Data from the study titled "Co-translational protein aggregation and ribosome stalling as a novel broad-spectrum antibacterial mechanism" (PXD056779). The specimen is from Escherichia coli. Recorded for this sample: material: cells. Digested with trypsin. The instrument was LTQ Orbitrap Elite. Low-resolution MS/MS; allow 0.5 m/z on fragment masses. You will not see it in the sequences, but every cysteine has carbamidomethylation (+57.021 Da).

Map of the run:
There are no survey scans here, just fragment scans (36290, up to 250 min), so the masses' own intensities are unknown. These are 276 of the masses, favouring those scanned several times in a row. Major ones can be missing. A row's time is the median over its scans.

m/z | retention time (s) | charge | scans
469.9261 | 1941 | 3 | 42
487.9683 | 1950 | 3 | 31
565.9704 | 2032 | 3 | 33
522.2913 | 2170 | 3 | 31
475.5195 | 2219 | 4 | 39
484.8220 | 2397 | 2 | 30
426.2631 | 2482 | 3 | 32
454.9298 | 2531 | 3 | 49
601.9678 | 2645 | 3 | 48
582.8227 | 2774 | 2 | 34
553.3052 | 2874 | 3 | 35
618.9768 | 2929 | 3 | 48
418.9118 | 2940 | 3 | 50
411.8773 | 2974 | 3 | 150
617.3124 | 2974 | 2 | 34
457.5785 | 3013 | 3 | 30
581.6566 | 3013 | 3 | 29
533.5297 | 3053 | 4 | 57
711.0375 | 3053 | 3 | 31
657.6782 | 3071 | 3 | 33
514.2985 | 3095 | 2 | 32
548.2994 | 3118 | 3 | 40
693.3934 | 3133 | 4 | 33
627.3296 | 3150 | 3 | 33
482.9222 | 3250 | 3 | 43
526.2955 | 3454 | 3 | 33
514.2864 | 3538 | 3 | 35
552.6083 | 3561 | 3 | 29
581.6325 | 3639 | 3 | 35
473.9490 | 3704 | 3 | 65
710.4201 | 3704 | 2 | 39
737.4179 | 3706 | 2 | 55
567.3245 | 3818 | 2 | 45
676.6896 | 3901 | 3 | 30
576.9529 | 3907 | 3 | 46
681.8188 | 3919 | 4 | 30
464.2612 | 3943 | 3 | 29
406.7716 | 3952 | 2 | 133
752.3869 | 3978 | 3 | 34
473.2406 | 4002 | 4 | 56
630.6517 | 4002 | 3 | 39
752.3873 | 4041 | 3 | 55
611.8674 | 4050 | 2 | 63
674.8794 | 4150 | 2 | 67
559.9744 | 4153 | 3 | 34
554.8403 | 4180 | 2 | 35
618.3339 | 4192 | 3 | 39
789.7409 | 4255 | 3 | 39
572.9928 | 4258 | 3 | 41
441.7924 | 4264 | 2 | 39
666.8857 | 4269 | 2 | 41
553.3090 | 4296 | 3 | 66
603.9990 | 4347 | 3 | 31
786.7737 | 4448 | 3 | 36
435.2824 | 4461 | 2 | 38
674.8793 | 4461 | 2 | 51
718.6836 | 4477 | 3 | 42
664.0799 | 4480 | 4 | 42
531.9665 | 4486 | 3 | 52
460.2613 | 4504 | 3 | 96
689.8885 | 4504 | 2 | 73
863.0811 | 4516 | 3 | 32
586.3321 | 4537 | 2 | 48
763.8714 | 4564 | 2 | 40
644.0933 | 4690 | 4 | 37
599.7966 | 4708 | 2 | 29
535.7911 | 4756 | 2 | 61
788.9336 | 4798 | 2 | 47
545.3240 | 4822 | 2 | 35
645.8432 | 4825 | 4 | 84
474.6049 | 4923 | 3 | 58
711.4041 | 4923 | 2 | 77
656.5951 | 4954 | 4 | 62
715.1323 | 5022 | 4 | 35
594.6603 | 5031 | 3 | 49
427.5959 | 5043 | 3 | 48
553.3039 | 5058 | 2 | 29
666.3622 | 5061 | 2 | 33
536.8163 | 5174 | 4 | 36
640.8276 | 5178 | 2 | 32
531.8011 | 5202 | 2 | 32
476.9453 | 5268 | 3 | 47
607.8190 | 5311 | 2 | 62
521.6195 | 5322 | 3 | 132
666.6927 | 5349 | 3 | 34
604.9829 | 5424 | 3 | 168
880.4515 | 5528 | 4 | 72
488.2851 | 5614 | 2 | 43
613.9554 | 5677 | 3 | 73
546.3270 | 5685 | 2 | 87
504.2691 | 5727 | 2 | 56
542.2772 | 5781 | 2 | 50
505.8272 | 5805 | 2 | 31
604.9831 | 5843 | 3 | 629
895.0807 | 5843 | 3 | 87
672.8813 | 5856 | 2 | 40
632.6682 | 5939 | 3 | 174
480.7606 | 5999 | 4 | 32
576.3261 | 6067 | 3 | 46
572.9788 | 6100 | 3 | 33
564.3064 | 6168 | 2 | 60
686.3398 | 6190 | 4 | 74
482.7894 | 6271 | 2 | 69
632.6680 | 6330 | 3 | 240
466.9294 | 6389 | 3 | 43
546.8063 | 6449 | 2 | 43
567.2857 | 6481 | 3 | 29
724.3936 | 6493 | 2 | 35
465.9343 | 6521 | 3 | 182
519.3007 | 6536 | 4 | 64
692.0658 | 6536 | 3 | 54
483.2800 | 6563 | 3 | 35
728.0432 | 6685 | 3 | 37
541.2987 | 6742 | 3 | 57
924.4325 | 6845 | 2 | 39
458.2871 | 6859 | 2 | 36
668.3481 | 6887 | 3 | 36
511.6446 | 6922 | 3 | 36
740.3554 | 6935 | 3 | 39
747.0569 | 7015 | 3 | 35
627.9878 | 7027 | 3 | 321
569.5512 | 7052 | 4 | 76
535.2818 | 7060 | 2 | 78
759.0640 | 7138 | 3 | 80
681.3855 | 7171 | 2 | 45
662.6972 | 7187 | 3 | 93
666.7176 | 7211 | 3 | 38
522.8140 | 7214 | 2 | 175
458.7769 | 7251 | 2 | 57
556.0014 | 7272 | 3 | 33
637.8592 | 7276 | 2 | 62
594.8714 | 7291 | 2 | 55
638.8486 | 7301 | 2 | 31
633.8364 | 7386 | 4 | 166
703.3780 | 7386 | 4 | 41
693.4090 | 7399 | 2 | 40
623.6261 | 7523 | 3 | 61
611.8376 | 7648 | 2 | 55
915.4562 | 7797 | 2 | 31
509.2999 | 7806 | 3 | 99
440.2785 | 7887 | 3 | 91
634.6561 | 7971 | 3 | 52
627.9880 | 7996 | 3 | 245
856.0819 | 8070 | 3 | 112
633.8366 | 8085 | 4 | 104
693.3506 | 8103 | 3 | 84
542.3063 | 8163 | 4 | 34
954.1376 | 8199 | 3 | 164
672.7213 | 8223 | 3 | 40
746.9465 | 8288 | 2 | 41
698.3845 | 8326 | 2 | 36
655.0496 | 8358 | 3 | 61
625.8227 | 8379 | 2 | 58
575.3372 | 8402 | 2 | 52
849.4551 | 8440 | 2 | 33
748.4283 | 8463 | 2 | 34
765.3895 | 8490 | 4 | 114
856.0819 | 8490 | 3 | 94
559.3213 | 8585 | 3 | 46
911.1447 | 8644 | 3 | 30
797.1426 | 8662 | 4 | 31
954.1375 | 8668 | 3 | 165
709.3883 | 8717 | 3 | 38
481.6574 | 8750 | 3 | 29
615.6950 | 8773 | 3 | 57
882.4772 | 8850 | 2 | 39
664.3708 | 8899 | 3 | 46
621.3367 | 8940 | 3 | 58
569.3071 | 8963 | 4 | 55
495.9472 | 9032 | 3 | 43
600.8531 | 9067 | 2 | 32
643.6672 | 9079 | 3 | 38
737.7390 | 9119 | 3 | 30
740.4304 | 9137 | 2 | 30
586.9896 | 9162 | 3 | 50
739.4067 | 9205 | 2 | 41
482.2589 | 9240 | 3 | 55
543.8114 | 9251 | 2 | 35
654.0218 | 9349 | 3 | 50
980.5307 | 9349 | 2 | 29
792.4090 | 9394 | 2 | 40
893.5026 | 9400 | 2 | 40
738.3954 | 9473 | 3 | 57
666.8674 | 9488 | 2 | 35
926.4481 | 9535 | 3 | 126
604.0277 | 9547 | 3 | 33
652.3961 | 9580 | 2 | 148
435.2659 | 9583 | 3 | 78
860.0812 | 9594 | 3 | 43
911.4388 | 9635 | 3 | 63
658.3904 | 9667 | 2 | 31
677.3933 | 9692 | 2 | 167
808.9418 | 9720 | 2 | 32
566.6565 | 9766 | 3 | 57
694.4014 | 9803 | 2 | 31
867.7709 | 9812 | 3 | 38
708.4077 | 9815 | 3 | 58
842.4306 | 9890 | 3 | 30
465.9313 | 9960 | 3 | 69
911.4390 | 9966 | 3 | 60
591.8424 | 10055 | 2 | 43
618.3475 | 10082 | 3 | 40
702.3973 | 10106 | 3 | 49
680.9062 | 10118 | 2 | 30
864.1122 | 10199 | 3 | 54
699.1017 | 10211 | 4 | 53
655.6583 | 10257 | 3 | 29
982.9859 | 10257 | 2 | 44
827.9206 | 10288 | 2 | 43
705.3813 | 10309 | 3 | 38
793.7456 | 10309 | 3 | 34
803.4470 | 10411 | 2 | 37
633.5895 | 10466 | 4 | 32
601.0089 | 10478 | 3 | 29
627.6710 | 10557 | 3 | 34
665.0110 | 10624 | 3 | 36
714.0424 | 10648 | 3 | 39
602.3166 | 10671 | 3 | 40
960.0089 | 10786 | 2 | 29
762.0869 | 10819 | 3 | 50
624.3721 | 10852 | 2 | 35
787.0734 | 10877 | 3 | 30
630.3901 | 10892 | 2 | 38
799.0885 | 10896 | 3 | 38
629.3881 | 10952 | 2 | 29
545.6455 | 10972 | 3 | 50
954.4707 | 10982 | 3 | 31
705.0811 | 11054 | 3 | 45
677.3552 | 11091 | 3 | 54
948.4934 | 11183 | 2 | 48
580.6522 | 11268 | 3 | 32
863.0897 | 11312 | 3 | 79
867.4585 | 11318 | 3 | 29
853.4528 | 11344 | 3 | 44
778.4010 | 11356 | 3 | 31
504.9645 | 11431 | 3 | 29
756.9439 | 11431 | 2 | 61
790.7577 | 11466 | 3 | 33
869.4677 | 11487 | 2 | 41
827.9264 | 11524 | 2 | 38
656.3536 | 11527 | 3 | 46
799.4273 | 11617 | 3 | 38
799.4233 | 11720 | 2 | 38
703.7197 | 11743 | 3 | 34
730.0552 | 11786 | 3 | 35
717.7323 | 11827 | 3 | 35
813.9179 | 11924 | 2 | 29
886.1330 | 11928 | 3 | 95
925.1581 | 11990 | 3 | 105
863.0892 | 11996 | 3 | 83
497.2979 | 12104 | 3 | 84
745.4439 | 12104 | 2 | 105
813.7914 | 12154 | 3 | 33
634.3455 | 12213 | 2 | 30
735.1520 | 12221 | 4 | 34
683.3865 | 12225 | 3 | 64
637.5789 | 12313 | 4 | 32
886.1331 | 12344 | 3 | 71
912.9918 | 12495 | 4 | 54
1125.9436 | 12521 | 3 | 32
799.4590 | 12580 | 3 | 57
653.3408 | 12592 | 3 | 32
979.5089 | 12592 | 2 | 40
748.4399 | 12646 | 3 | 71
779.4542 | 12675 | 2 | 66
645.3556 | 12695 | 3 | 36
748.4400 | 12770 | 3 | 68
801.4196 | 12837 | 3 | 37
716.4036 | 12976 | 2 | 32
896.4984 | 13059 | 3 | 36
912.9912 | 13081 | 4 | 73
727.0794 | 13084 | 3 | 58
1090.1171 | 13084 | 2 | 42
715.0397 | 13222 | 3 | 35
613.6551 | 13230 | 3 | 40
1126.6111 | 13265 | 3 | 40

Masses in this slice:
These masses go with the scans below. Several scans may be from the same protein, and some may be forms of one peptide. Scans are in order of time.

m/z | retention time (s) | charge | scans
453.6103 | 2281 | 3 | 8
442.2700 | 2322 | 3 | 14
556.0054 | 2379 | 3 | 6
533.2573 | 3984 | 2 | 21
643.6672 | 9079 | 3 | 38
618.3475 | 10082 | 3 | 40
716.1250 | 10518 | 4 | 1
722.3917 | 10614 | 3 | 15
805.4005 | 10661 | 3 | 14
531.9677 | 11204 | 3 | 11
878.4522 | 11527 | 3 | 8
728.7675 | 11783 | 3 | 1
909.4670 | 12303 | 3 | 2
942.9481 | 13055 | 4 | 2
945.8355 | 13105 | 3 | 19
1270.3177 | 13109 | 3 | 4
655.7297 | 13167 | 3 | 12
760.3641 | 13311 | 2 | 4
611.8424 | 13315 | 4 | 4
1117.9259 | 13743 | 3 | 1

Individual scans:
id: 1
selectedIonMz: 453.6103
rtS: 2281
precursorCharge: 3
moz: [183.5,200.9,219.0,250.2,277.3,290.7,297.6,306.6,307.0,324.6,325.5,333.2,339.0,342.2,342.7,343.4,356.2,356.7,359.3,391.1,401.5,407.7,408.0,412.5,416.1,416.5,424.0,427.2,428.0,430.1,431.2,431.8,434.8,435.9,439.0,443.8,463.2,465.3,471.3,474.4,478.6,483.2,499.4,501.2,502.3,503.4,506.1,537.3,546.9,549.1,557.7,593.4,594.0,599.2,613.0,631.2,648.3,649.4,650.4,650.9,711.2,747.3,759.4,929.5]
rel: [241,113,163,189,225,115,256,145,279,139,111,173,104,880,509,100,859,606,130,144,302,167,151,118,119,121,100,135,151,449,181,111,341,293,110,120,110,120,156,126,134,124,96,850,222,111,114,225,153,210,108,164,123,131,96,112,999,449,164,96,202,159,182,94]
Possible peptides:
1. RKVDLVFAPSVK [99%]
From: Pantothenate synthetase (panC, Q8X930)
Peak identities:
b4++: 250.2
b5++: 306.6
y6++: 324.6
y3+: 333.2
b6++: 356.7
y11+++: 401.5
y4+: 430.1
y4+ 13C: 431.2
b8++: 465.3
y5+: 501.2
y5+ 13C: 502.3
b10++: 557.7
y6+: 648.3
y6+ 13C: 649.4
y7+: 747.3
b8+: 929.5

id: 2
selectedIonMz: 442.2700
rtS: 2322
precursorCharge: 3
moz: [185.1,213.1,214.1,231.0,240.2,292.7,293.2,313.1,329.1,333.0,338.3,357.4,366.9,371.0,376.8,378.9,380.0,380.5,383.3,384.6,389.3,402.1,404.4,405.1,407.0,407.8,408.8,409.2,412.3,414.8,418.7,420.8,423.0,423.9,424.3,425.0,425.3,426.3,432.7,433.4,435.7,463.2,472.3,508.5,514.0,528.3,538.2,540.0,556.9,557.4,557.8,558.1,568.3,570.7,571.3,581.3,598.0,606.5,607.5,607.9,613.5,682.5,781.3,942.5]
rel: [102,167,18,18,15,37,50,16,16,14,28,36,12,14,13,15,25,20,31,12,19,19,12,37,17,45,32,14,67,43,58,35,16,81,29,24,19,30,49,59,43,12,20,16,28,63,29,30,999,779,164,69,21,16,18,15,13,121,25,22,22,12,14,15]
Possible peptides:
1. VLRQAVVVPESK [85%]
From: Magnesium and cobalt efflux protein CorC (corC, P0AE80)
Peak identities:
a2+ or b3++: 185.1
b2+: 213.1
y8++: 414.8
b8++: 433.4
y10++: 556.9
b5+: 568.3
y11++: 613.5

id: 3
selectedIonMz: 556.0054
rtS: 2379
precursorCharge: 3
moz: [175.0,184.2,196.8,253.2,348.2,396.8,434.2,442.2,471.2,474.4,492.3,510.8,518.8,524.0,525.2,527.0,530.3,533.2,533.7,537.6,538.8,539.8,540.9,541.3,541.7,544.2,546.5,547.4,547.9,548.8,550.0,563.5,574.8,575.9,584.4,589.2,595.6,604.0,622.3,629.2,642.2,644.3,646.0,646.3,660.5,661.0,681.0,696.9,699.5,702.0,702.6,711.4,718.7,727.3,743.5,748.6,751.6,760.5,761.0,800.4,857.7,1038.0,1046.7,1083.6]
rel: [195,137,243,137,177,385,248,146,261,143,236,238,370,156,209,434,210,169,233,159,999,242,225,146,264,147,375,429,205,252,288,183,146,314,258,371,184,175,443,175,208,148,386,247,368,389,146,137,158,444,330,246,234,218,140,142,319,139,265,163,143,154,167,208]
Possible peptides:
1. LRDAKPQGGIGLLTVK [99%]
From: Bifunctional protein GlmU (glmU, P0ACC8)
Peak identities:
b2-NH3+: 253.2
b8++: 434.2
y4-H2O+: 442.2
b10++: 518.8
y11++: 541.7
b11++: 547.4
p-H2O+++: 550.0
b5+: 584.4
b12++: 604.0
b13++: 660.5
b14-H2O++: 702.0
y7+: 743.5
b15-H2O++: 751.6
b15++: 760.5
y8+: 800.4
y9+: 857.7

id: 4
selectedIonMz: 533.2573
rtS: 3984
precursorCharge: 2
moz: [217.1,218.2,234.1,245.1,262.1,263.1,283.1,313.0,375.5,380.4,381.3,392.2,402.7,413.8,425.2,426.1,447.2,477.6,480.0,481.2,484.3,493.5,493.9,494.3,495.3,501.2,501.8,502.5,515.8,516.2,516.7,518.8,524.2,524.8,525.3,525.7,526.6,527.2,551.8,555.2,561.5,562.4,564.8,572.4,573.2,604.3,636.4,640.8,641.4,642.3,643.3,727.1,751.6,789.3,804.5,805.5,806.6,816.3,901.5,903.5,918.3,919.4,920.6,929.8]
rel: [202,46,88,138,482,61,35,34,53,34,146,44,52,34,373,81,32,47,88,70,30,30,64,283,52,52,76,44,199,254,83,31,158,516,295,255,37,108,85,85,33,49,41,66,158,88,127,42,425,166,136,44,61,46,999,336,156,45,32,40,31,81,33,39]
Possible peptides:
1. FNYFIM(ox)SK [99%]
From: Phosphoribosylaminoimidazole-succinocarboxamide synthase (purC, P0A7D9)
Peak identities:
y2-NH3+: 217.1
y2+ or a2+: 234.1
b2-NH3+: 245.1
b2+: 262.1
y3+: 381.3
y6++: 402.7
b3+: 425.2
b3+ 13C: 426.1
y4+: 494.3
y4+ 13C: 495.3
p-H2O++: 524.2
b4-NH3+: 555.2
y5+: 641.4
y5+ 13C: 642.3
y6+: 804.5
y6+ 13C: 805.5
b7+: 919.4

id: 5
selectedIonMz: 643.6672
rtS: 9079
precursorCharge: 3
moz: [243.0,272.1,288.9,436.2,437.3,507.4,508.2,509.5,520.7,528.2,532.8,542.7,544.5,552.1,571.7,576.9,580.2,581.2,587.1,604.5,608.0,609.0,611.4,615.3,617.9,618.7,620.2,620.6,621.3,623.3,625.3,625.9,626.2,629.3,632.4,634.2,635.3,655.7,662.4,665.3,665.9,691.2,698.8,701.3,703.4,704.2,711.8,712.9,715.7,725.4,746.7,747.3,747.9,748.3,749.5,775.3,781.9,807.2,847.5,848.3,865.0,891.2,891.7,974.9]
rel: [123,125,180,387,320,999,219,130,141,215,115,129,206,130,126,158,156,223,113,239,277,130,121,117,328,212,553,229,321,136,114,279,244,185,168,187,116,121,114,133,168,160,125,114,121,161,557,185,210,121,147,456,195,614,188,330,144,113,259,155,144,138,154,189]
Possible peptides:
1. AYKTDPTSAFGGIIAFNR [90%]
From: Bifunctional purine biosynthesis protein PurH (purH, Q8X611)
Peak identities:
y3+: 436.2
y4+: 507.4
y11++: 576.9
y5+ or y17+++: 620.2
b13++: 655.7
b14++: 711.8
b15++: 747.3
y8+: 847.5

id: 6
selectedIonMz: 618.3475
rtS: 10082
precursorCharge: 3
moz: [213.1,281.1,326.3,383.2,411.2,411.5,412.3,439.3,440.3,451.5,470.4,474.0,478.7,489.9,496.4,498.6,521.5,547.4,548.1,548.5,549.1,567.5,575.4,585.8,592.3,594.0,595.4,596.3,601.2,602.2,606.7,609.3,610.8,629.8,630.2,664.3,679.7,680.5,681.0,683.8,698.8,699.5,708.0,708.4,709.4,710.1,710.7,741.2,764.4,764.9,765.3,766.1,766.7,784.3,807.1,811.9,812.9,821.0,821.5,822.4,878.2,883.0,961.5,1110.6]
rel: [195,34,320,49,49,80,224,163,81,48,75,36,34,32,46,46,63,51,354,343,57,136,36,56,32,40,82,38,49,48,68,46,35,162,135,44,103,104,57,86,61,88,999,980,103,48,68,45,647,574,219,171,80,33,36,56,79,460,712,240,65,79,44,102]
Possible peptides:
1. KVPVMIHRAILGSM(ox)ER [95%]
From: Threonine--tRNA ligase (thrS, Q8XE27)
Peak identities:
b4++: 213.1
y7++: 411.5
y5+: 595.4
y5+ 13C: 596.3
b11++: 629.8
y6+: 708.4
y6+ 13C: 709.4
y13++: 764.9
b14-H2O++: 766.7
y7+: 821.5
y7+ 13C: 822.4
b8+: 961.5

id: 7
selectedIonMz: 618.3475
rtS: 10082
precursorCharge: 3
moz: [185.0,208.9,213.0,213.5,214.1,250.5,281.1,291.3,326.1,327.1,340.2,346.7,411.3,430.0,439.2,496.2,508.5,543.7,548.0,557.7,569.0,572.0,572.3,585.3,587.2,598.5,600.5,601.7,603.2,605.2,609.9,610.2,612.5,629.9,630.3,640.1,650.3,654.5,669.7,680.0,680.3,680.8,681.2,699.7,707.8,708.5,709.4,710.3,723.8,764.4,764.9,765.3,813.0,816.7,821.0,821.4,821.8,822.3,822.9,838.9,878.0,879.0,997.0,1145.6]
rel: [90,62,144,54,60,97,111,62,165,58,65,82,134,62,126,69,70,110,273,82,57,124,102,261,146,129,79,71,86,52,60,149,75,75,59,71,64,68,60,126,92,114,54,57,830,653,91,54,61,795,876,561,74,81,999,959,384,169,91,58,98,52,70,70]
Same precursor as scan 6 and at about the same time. Recurring here: that scan's b4++, b11++, y6+, y7+, y7++ and y13++.
Possible peptides:
1. KVPVMIHRAILGSM(ox)ER [75%]
From: Threonine--tRNA ligase (thrS, Q8XE27), if the peptide is right
Peak identities:
b4++: 213.0
y7++: 411.3
p-H2O+++: 612.5
b11++: 629.9
y6+: 708.5
y6+ 13C: 709.4
y13++: 764.9
y7+: 821.4
b10+: 1145.6

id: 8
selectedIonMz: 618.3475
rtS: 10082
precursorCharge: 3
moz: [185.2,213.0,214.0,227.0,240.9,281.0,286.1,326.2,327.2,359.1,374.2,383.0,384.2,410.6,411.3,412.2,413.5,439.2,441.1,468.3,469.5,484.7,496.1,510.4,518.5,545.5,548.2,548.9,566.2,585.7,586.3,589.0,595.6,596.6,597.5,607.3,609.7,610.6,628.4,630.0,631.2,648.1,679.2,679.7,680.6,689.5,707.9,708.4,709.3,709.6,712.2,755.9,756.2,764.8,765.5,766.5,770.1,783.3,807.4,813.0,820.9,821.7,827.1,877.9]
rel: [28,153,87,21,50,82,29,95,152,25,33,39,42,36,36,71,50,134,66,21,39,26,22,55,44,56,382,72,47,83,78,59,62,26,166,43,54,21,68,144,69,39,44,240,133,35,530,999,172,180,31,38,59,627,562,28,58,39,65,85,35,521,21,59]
Same precursor as scan 6 and at about the same time. Shared peaks include scan 6's b4++, b11++, y6+, y7+ and y13++.
Possible peptides:
1. KVPVMIHRAILGSM(ox)ER [70%]
From: Threonine--tRNA ligase (thrS, Q8XE27), if the peptide is right
Peak identities:
b4++: 213.0
b11++: 630.0
y6+: 708.4
y6+ 13C: 709.3
y13++: 764.8
y7+: 821.7

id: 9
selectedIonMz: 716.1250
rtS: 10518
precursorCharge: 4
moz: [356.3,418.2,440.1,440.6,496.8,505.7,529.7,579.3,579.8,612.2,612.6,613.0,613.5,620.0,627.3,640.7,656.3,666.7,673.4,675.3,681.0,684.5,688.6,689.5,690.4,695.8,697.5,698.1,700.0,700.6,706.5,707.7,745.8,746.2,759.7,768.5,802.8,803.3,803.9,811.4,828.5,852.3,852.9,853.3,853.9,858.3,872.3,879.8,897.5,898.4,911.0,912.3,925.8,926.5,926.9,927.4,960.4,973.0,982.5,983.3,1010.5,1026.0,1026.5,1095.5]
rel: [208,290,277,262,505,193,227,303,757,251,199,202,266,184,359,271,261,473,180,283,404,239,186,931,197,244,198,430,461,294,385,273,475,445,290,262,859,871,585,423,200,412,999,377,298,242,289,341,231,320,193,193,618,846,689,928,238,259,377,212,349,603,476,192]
Possible peptides:
1. ARADVVVVSIFVNPM(ox)QFDRPEDLAR via the M+1 peak [90%]
From: Pantothenate synthetase (panC, Q8X930)
Peak identities:
b7++: 356.3
b11++: 579.3
b6+: 612.2
b12-H2O++: 620.0
y17+++: 684.5
y11++: 697.5
y6+: 700.6
y12++: 745.8
y13++: 803.3
y14++: 852.9
b9+: 897.5
y15++: 925.8
y16++: 982.5
b10+: 1010.5
y17++: 1026.0

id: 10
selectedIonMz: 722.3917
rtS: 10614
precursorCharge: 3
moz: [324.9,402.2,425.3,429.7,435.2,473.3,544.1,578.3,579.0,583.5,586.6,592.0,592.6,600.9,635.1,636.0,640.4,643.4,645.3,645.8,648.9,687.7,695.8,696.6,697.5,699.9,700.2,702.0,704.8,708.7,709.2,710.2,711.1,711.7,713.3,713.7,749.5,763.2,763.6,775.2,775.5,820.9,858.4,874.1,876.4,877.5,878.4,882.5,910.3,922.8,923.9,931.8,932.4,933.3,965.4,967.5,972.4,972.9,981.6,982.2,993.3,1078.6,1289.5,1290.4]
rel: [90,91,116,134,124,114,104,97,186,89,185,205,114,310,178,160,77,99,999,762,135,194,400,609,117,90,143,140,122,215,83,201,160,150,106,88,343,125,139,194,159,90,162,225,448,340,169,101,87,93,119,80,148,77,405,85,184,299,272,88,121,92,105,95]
Possible peptides:
1. YRGATLLTPNLSEFEAVVGK [99%]
From: Bifunctional protein HldE (hldE, Q7AAQ7)
Peak identities:
y4+: 402.2
y5+: 473.3
b10++: 544.1
b11++: 600.9
y12++: 645.3
y13++: 695.8
b13-H2O++: 699.9
b13++: 708.7
y7+: 749.5
b7+: 775.2
b8-H2O+: 858.4
b8+: 876.4
b16++: 882.5
b17++: 932.4
y9+: 965.4
b18-H2O++: 972.4
b18++: 981.6
y10+: 1078.6
y12+: 1289.5
y12+ 13C: 1290.4

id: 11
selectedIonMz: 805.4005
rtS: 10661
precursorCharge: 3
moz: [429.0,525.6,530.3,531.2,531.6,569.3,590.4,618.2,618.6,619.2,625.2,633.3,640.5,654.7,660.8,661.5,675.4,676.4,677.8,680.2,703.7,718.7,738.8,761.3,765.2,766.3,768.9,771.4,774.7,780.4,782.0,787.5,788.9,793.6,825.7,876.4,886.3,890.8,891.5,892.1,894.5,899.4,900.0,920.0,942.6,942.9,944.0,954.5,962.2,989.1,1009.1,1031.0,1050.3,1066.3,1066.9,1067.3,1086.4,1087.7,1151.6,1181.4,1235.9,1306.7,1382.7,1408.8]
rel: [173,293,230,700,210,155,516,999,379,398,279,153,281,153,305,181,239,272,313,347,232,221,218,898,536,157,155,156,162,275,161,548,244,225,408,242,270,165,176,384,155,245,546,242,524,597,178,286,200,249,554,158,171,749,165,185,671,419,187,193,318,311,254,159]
Possible peptides:
1. LEFGLYKGEVVLGDEFSPDGSR [90%]
From: Phosphoribosylaminoimidazole-succinocarboxamide synthase (purC, P0A7D9)
Peak identities:
y5+: 531.2
y11++: 590.4
y6+: 618.2
b11++: 618.6
b13++: 703.7
b14++: 761.3
y7+: 765.2
y7+ 13C: 766.3
b15++: 825.7
y8-H2O+: 876.4
b8-NH3+: 891.5
y8+: 894.5
b16++: 899.4
b17++: 942.9
y9+: 1009.1
y10+: 1066.3
y20++: 1086.4

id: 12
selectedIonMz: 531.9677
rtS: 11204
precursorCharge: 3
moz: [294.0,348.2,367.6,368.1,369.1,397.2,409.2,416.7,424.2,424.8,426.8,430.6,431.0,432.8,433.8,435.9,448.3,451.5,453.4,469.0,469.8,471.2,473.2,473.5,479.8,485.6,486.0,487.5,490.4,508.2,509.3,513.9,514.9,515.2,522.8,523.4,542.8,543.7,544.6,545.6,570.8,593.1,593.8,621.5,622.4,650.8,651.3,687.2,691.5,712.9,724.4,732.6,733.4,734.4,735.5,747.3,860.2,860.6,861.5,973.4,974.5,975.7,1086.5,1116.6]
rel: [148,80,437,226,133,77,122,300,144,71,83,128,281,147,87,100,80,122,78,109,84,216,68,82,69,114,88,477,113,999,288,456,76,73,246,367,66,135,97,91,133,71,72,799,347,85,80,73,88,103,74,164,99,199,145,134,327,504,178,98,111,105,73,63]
Possible peptides:
1. KLFDDAGLILVDFK [99%]
From: Phosphoribosylaminoimidazole-succinocarboxamide synthase (purC, P0A7D9)
Peak identities:
y2+: 294.0
y6++: 367.6
y3+: 409.2
y7++: 424.2
b8++: 431.0
b9++: 487.5
y4+: 508.2
y4+ 13C: 509.3
b10++: 543.7
y5+: 621.5
y5+ 13C: 622.4
b12++: 650.8
y6+: 734.4
b7+: 747.3
b8+: 860.6
b8+ 13C: 861.5
b9+: 973.4
b10+: 1086.5

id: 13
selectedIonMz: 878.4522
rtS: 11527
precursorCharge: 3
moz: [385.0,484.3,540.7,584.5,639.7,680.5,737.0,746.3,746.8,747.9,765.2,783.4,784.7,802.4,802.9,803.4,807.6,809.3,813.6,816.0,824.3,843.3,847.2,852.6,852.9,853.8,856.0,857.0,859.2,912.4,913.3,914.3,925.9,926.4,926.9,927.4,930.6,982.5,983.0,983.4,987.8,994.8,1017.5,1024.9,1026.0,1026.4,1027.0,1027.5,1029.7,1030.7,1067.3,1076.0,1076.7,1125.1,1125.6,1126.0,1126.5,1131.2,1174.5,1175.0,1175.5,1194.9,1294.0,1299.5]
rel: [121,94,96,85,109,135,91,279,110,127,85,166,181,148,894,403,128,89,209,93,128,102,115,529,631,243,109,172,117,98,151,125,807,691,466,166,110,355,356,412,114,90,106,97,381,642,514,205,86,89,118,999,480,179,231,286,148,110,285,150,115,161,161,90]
Possible peptides:
1. ADVVVVSIFVNPM(ox)QFDRPEDLAR [99%]
From: Pantothenate synthetase (panC, Q8X930)
Peak identities:
b4+: 385.0
b5+: 484.3
y12++: 746.3
b8+: 783.4
y13++: 802.9
y14++: 852.9
y15++: 925.9
b9+: 930.6
y16++: 983.0
y17++: 1026.4
b10+: 1029.7
y19++: 1125.1
y20++: 1174.5
b21++: 1194.9

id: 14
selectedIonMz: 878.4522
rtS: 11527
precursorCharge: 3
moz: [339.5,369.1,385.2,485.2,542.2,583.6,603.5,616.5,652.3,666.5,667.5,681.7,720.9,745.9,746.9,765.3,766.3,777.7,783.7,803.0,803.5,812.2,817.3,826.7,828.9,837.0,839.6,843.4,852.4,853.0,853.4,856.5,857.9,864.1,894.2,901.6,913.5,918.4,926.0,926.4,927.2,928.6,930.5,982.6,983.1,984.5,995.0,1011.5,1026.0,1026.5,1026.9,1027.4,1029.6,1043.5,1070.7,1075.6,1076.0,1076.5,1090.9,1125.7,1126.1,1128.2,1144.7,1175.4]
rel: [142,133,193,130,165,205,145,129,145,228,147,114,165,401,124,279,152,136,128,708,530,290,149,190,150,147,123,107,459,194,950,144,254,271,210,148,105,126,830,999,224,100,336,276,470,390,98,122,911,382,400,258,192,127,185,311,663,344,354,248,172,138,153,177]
The same precursor as scan 13 and at about the same time. Shared peaks include that scan's b4+, b9+, b10+, y12++, y13++, y15++, y16++ and y17++.
Possible peptides:
1. ADVVVVSIFVNPM(ox)QFDRPEDLAR [90%]
From: Pantothenate synthetase (panC, Q8X930)
Peak identities:
b4+: 385.2
y5+: 603.5
b7-H2O+: 652.3
y12++: 745.9
y20+++ or b8+: 783.7
y13++: 803.0
y14++: 852.4
y7+: 856.5
y15++: 926.4
b9+: 930.5
y16++: 982.6
y17++: 1026.0
b10+: 1029.6
y18++: 1075.6

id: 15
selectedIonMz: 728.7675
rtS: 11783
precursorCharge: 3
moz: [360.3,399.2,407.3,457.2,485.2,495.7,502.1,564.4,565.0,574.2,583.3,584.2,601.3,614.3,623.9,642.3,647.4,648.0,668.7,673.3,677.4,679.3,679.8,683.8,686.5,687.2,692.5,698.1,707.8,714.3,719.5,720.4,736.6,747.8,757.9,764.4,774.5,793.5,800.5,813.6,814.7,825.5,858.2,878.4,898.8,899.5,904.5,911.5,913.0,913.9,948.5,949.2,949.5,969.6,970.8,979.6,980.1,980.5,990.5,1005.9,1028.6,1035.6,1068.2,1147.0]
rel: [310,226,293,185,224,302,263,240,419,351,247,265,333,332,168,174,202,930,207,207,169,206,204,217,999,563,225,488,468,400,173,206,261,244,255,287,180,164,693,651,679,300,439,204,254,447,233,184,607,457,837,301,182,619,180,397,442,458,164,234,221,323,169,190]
Possible peptides:
1. LLPLIHALESQGVVIQLANR [99%]
From: 23S rRNA (guanosine-2'-O-)-methyltransferase RlmB (rlmB, P63179)
Peak identities:
y3+: 360.3
y7++: 407.3
y5+: 601.3
b13++: 686.5
y6+ or y13++: 714.3
y7+: 813.6
b17++: 913.0
b18++: 948.5
y9+: 969.6
y18++: 979.6
b19++: 1005.9

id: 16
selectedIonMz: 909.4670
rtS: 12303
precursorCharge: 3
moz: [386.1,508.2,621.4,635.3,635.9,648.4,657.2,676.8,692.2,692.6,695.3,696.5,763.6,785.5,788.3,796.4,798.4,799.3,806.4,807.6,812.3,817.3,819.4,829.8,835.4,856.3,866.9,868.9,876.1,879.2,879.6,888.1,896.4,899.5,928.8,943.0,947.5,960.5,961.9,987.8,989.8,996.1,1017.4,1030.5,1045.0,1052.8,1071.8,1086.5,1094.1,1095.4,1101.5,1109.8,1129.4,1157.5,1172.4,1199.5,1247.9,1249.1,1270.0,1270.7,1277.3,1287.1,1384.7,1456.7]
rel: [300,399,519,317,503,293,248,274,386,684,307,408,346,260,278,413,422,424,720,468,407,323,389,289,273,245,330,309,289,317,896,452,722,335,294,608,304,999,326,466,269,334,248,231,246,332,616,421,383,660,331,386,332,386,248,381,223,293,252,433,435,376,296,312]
Possible peptides:
1. AAGEPLPAVVPAGPDNPM(ox)GLYALYIGR via the M+1 peak [30%]
2. AAGEPLPAVVPAGPDN(deam)PM(ox)GLYALYIGR [10%]
From: Probable L,D-transpeptidase YbiS (ybiS, P0AAY0), if the peptide is right
Peak identities for the leading candidate:
y4+: 508.2
y5+: 621.4
y6+: 692.2
b9-H2O+: 788.3
y14++: 798.4
b9+: 806.4
b9+ 13C: 807.6
b19++: 879.6
y18++: 960.5
b21++: 1017.4
b22++: 1052.8
y21++: 1094.1
b23++: 1109.8
y10+: 1172.4
y23++: 1199.5
b25++: 1247.9
b16+: 1456.7

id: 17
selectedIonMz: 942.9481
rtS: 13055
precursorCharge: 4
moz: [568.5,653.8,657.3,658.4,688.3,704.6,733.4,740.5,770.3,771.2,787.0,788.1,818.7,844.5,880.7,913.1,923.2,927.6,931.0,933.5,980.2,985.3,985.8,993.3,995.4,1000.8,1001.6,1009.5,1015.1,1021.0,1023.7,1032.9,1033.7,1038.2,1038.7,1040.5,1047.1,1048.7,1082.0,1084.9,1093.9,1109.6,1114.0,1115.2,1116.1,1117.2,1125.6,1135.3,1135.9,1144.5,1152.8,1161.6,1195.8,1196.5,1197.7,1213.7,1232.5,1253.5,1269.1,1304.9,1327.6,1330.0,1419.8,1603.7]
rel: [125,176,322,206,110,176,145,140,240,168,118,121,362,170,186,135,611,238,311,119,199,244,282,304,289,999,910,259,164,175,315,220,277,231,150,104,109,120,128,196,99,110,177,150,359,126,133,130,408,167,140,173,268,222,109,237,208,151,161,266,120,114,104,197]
Possible peptides:
1. FSIDKLTNTDLSFGPFKEWYFANNYIYDM(ox)GR [99%]
From: Nucleoside-specific channel-forming protein Tsx (tsx, P0A928)
Peak identities:
b10++: 568.5
y5+: 657.3
b6+: 704.6
y6+: 770.3
b15++: 818.7
y7+: 933.5
y15++: 993.3
b25+++: 1000.8
b18++: 1021.0
b19++: 1114.0
y9-NH3+ or y18++: 1144.5
y9+: 1161.6
b20++: 1195.8
y10+: 1232.5
b21++: 1269.1
b22++: 1304.9

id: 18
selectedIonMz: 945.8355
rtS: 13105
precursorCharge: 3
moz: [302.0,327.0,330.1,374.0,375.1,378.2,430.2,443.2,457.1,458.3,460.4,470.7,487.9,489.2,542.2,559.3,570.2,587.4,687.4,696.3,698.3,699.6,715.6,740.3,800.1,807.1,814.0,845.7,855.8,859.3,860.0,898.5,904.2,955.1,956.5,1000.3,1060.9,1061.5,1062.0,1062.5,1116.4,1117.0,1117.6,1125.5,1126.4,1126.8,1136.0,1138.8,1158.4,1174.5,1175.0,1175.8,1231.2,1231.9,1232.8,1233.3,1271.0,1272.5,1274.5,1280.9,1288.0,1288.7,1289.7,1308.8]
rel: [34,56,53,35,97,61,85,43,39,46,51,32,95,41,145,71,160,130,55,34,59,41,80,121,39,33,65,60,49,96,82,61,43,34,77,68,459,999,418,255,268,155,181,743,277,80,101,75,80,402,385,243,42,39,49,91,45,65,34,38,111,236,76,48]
Possible peptides:
1. LFNLVQPDIACFGEKDFQQLALIR [90%]
From: Pantothenate synthetase (panC, Q8X930)
Peak identities:
b3+: 375.1
b5+: 587.4
b6-NH3+: 698.3
y22+++: 859.3
y15++: 898.5
y16++: 955.1
y18++: 1061.5
b19-H2O++: 1117.0
y19++: 1125.5
y20++: 1174.5
y21++: 1231.2
b22++: 1274.5
y22++: 1288.0

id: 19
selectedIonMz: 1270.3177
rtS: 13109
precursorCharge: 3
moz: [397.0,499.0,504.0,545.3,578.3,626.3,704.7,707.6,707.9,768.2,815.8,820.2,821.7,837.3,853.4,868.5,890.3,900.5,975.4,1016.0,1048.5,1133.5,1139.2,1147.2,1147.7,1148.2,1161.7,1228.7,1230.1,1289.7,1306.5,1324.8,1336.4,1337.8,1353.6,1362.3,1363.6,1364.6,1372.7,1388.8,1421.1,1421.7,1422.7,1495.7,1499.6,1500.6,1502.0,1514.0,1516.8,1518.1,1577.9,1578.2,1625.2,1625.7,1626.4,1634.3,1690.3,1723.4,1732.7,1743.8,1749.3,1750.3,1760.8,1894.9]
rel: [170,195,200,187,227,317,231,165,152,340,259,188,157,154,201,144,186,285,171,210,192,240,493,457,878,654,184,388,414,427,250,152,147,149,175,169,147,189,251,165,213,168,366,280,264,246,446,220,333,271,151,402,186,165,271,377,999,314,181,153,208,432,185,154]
Possible peptides:
1. QAITQLEALDNRYPFGPYSQQVQLDLIYAYYK [99%]
From: Outer membrane protein assembly factor BamD (bamD, P0AC04)
Peak identities:
y6+: 820.2
b8-H2O+: 837.3
b16-H2O++: 900.5
y8+: 1048.5
y19++ or b20++: 1147.2
y9+: 1161.7
y20++: 1228.7
y10+: 1289.7
y21++: 1306.5
b23++: 1324.8
b12+: 1353.6
b24-NH3++ or b24-H2O++: 1372.7
y11+: 1388.8
y23++: 1421.1
b26++: 1495.7
y12+ or b13+: 1516.8
y26++: 1578.2
y27++: 1634.3
y29++: 1749.3
b30++: 1750.3
b15+: 1760.8
y15+: 1894.9

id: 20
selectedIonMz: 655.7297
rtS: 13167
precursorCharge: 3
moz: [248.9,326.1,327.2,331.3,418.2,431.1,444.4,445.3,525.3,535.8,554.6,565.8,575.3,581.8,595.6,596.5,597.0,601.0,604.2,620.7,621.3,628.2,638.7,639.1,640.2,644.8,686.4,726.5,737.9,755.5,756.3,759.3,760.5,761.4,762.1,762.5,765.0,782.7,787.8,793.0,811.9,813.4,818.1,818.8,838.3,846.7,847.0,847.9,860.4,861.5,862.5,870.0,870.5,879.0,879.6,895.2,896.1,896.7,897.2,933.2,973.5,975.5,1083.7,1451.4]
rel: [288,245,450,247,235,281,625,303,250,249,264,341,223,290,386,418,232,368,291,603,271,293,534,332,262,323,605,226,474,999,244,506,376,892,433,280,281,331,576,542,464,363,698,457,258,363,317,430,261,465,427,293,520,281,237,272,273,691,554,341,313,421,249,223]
Possible peptides:
1. ILVLGVGNILLTDEAIGVR [99%]
From: Hydrogenase 2 maturation protease (hybD, P37182)
Peak identities:
b5++: 248.9
b3+: 326.1
y3+: 331.3
y8++ or b9-H2O++: 431.1
y4+: 444.4
b6+: 595.6
b12++: 604.2
y13++: 686.4
y7+: 759.3
b15++: 761.4
b16++: 818.1
b17++: 846.7
y8+: 860.4
y17++: 870.0
b9+: 879.6
b18++: 896.1
y9+: 973.5

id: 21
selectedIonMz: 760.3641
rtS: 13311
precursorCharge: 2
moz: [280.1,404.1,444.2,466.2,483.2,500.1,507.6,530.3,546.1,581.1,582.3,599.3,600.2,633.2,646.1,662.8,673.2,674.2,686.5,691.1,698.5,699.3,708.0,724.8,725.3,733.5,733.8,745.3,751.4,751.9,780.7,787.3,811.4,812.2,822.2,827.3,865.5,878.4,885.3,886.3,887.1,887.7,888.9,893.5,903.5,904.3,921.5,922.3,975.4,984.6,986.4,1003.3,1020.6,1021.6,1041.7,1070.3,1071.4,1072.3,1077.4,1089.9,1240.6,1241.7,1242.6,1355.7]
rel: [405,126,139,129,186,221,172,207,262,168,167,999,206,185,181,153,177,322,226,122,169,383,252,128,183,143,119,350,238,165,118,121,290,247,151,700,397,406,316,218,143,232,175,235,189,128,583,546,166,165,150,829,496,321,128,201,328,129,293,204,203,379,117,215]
Possible peptides:
1. STGWGGYLVVGYNF [99%]
From: Nucleoside-specific channel-forming protein Tsx (tsx, P0A928)
Peak identities:
y2+: 280.1
a4+: 404.1
y4-NH3+: 483.2
y4+: 500.1
b6+: 546.1
y5+: 599.3
y5+ 13C: 600.2
p-H2O++: 751.4
y7+: 811.4
a9+: 893.5
b9-H2O+: 903.5
b9-H2O+ 13C: 904.3
b9+: 921.5
b10+: 1020.6
b10+ 13C: 1021.6
b11+: 1077.4
b12+: 1240.6

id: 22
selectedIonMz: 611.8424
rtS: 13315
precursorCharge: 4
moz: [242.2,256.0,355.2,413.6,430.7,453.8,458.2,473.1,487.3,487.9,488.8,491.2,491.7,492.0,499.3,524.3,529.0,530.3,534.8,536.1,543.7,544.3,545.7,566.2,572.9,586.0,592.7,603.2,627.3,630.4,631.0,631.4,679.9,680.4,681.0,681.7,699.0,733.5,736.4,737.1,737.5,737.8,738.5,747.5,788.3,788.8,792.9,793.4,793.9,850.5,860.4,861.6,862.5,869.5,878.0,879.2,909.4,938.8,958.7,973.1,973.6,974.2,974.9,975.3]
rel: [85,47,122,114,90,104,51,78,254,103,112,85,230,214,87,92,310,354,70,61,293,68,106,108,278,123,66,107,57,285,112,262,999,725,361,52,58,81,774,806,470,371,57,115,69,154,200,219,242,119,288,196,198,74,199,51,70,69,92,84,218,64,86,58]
Against scan 12, the neutral mass is about 850.46 Da heavier. Recurring here: that scan's b7+, b8+, b8++, b9+ and b10++.
Possible peptides:
1. KLFDDAGLILVDFKLEFGLYK [99%]
From: Phosphoribosylaminoimidazole-succinocarboxamide synthase (purC, P0A7D9)
Peak identities:
b2+: 242.2
b8++: 430.7
y11+++: 453.8
b4-NH3+ or b9++: 487.3
y8++: 499.3
y13+++: 529.0
b10-H2O++: 534.8
b10++: 543.7
y9++: 572.9
y15+++: 586.0
y5+: 627.3
y10++: 630.4
y11++: 679.9
y12++: 736.4
b7+: 747.5
b14++: 788.8
y13++: 793.4
b8+: 860.4
b8+ 13C: 861.6
y7+: 869.5
y15++: 878.0
b16++: 909.4
b9+: 973.6

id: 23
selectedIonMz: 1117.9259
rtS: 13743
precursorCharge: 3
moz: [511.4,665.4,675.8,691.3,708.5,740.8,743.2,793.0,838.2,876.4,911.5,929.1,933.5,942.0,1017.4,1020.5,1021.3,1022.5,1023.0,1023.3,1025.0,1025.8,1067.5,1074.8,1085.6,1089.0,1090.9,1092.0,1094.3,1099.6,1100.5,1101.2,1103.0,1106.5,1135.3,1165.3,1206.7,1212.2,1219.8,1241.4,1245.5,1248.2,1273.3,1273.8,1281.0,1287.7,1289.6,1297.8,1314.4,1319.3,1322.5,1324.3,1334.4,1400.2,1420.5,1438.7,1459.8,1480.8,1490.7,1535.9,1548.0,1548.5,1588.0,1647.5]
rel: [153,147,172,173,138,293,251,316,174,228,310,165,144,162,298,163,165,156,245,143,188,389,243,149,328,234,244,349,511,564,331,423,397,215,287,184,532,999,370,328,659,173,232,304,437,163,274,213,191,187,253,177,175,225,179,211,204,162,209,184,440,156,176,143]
Possible peptides:
1. DGVTAQIIILTVSDASSDVFALIDAGADGYLLK [90%]
From: Nitrate/nitrite response regulator protein NarP (narP, P31802)
Peak identities:
y6-NH3+: 691.3
y6+: 708.5
b16++: 793.0
b9+: 911.5
b20++: 1017.4
y20++: 1021.3
y11+: 1135.3
b12-H2O+: 1206.7
b26++: 1287.7
b27++: 1322.5
y26++: 1334.4
b15-NH3+: 1480.8
y29++ or b30++: 1490.7

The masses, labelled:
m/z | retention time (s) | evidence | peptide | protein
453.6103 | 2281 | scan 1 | RKVDLVFAPSVK | panC
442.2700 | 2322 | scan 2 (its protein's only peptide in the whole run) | VLRQAVVVPESK | corC (rests on one peptide)
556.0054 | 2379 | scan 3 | LRDAKPQGGIGLLTVK | glmU
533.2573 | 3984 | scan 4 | FNYFIM(ox)SK | purC
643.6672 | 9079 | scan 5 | AYKTDPTSAFGGIIAFNR | purH
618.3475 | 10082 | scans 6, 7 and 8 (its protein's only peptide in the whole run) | KVPVMIHRAILGSM(ox)ER | thrS (rests on one peptide)
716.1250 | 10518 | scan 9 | ARADVVVVSIFVNPM(ox)QFDRPEDLAR via the M+1 peak | panC
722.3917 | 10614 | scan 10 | YRGATLLTPNLSEFEAVVGK | hldE
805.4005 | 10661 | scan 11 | LEFGLYKGEVVLGDEFSPDGSR | purC
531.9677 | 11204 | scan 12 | KLFDDAGLILVDFK | purC
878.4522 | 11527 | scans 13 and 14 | ADVVVVSIFVNPM(ox)QFDRPEDLAR | panC
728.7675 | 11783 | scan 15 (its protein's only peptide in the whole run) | LLPLIHALESQGVVIQLANR | rlmB (rests on one peptide)
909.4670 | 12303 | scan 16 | AAGEPLPAVVPAGPDNPM(ox)GLYALYIGR via the M+1 peak (only a guess) | ybiS, if the peptide is right
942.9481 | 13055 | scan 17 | FSIDKLTNTDLSFGPFKEWYFANNYIYDM(ox)GR | tsx
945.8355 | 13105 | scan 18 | LFNLVQPDIACFGEKDFQQLALIR | panC
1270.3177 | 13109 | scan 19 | QAITQLEALDNRYPFGPYSQQVQLDLIYAYYK | bamD
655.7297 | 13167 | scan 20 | ILVLGVGNILLTDEAIGVR | hybD
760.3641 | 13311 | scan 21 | STGWGGYLVVGYNF | tsx
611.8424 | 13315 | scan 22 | KLFDDAGLILVDFKLEFGLYK | purC
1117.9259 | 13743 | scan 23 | DGVTAQIIILTVSDASSDVFALIDAGADGYLLK | narP

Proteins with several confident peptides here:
- Scans 1, 9, 13, 14 and 18: 4 peptides of Pantothenate synthetase (panC, Q8X930). These scans cover residues 46-70, 85-96 and 137-160 of its 283 residues.
- Scans 4, 11, 12 and 22: 4 peptides of Phosphoribosylaminoimidazole-succinocarboxamide synthase (purC, P0A7D9). These scans cover residues 53-60 and 164-199 of its 237 residues.
- Scans 17 and 21: 2 peptides of Nucleoside-specific channel-forming protein Tsx (tsx, P0A928). These scans cover residues 106-136 and 281-294 of its 294 residues.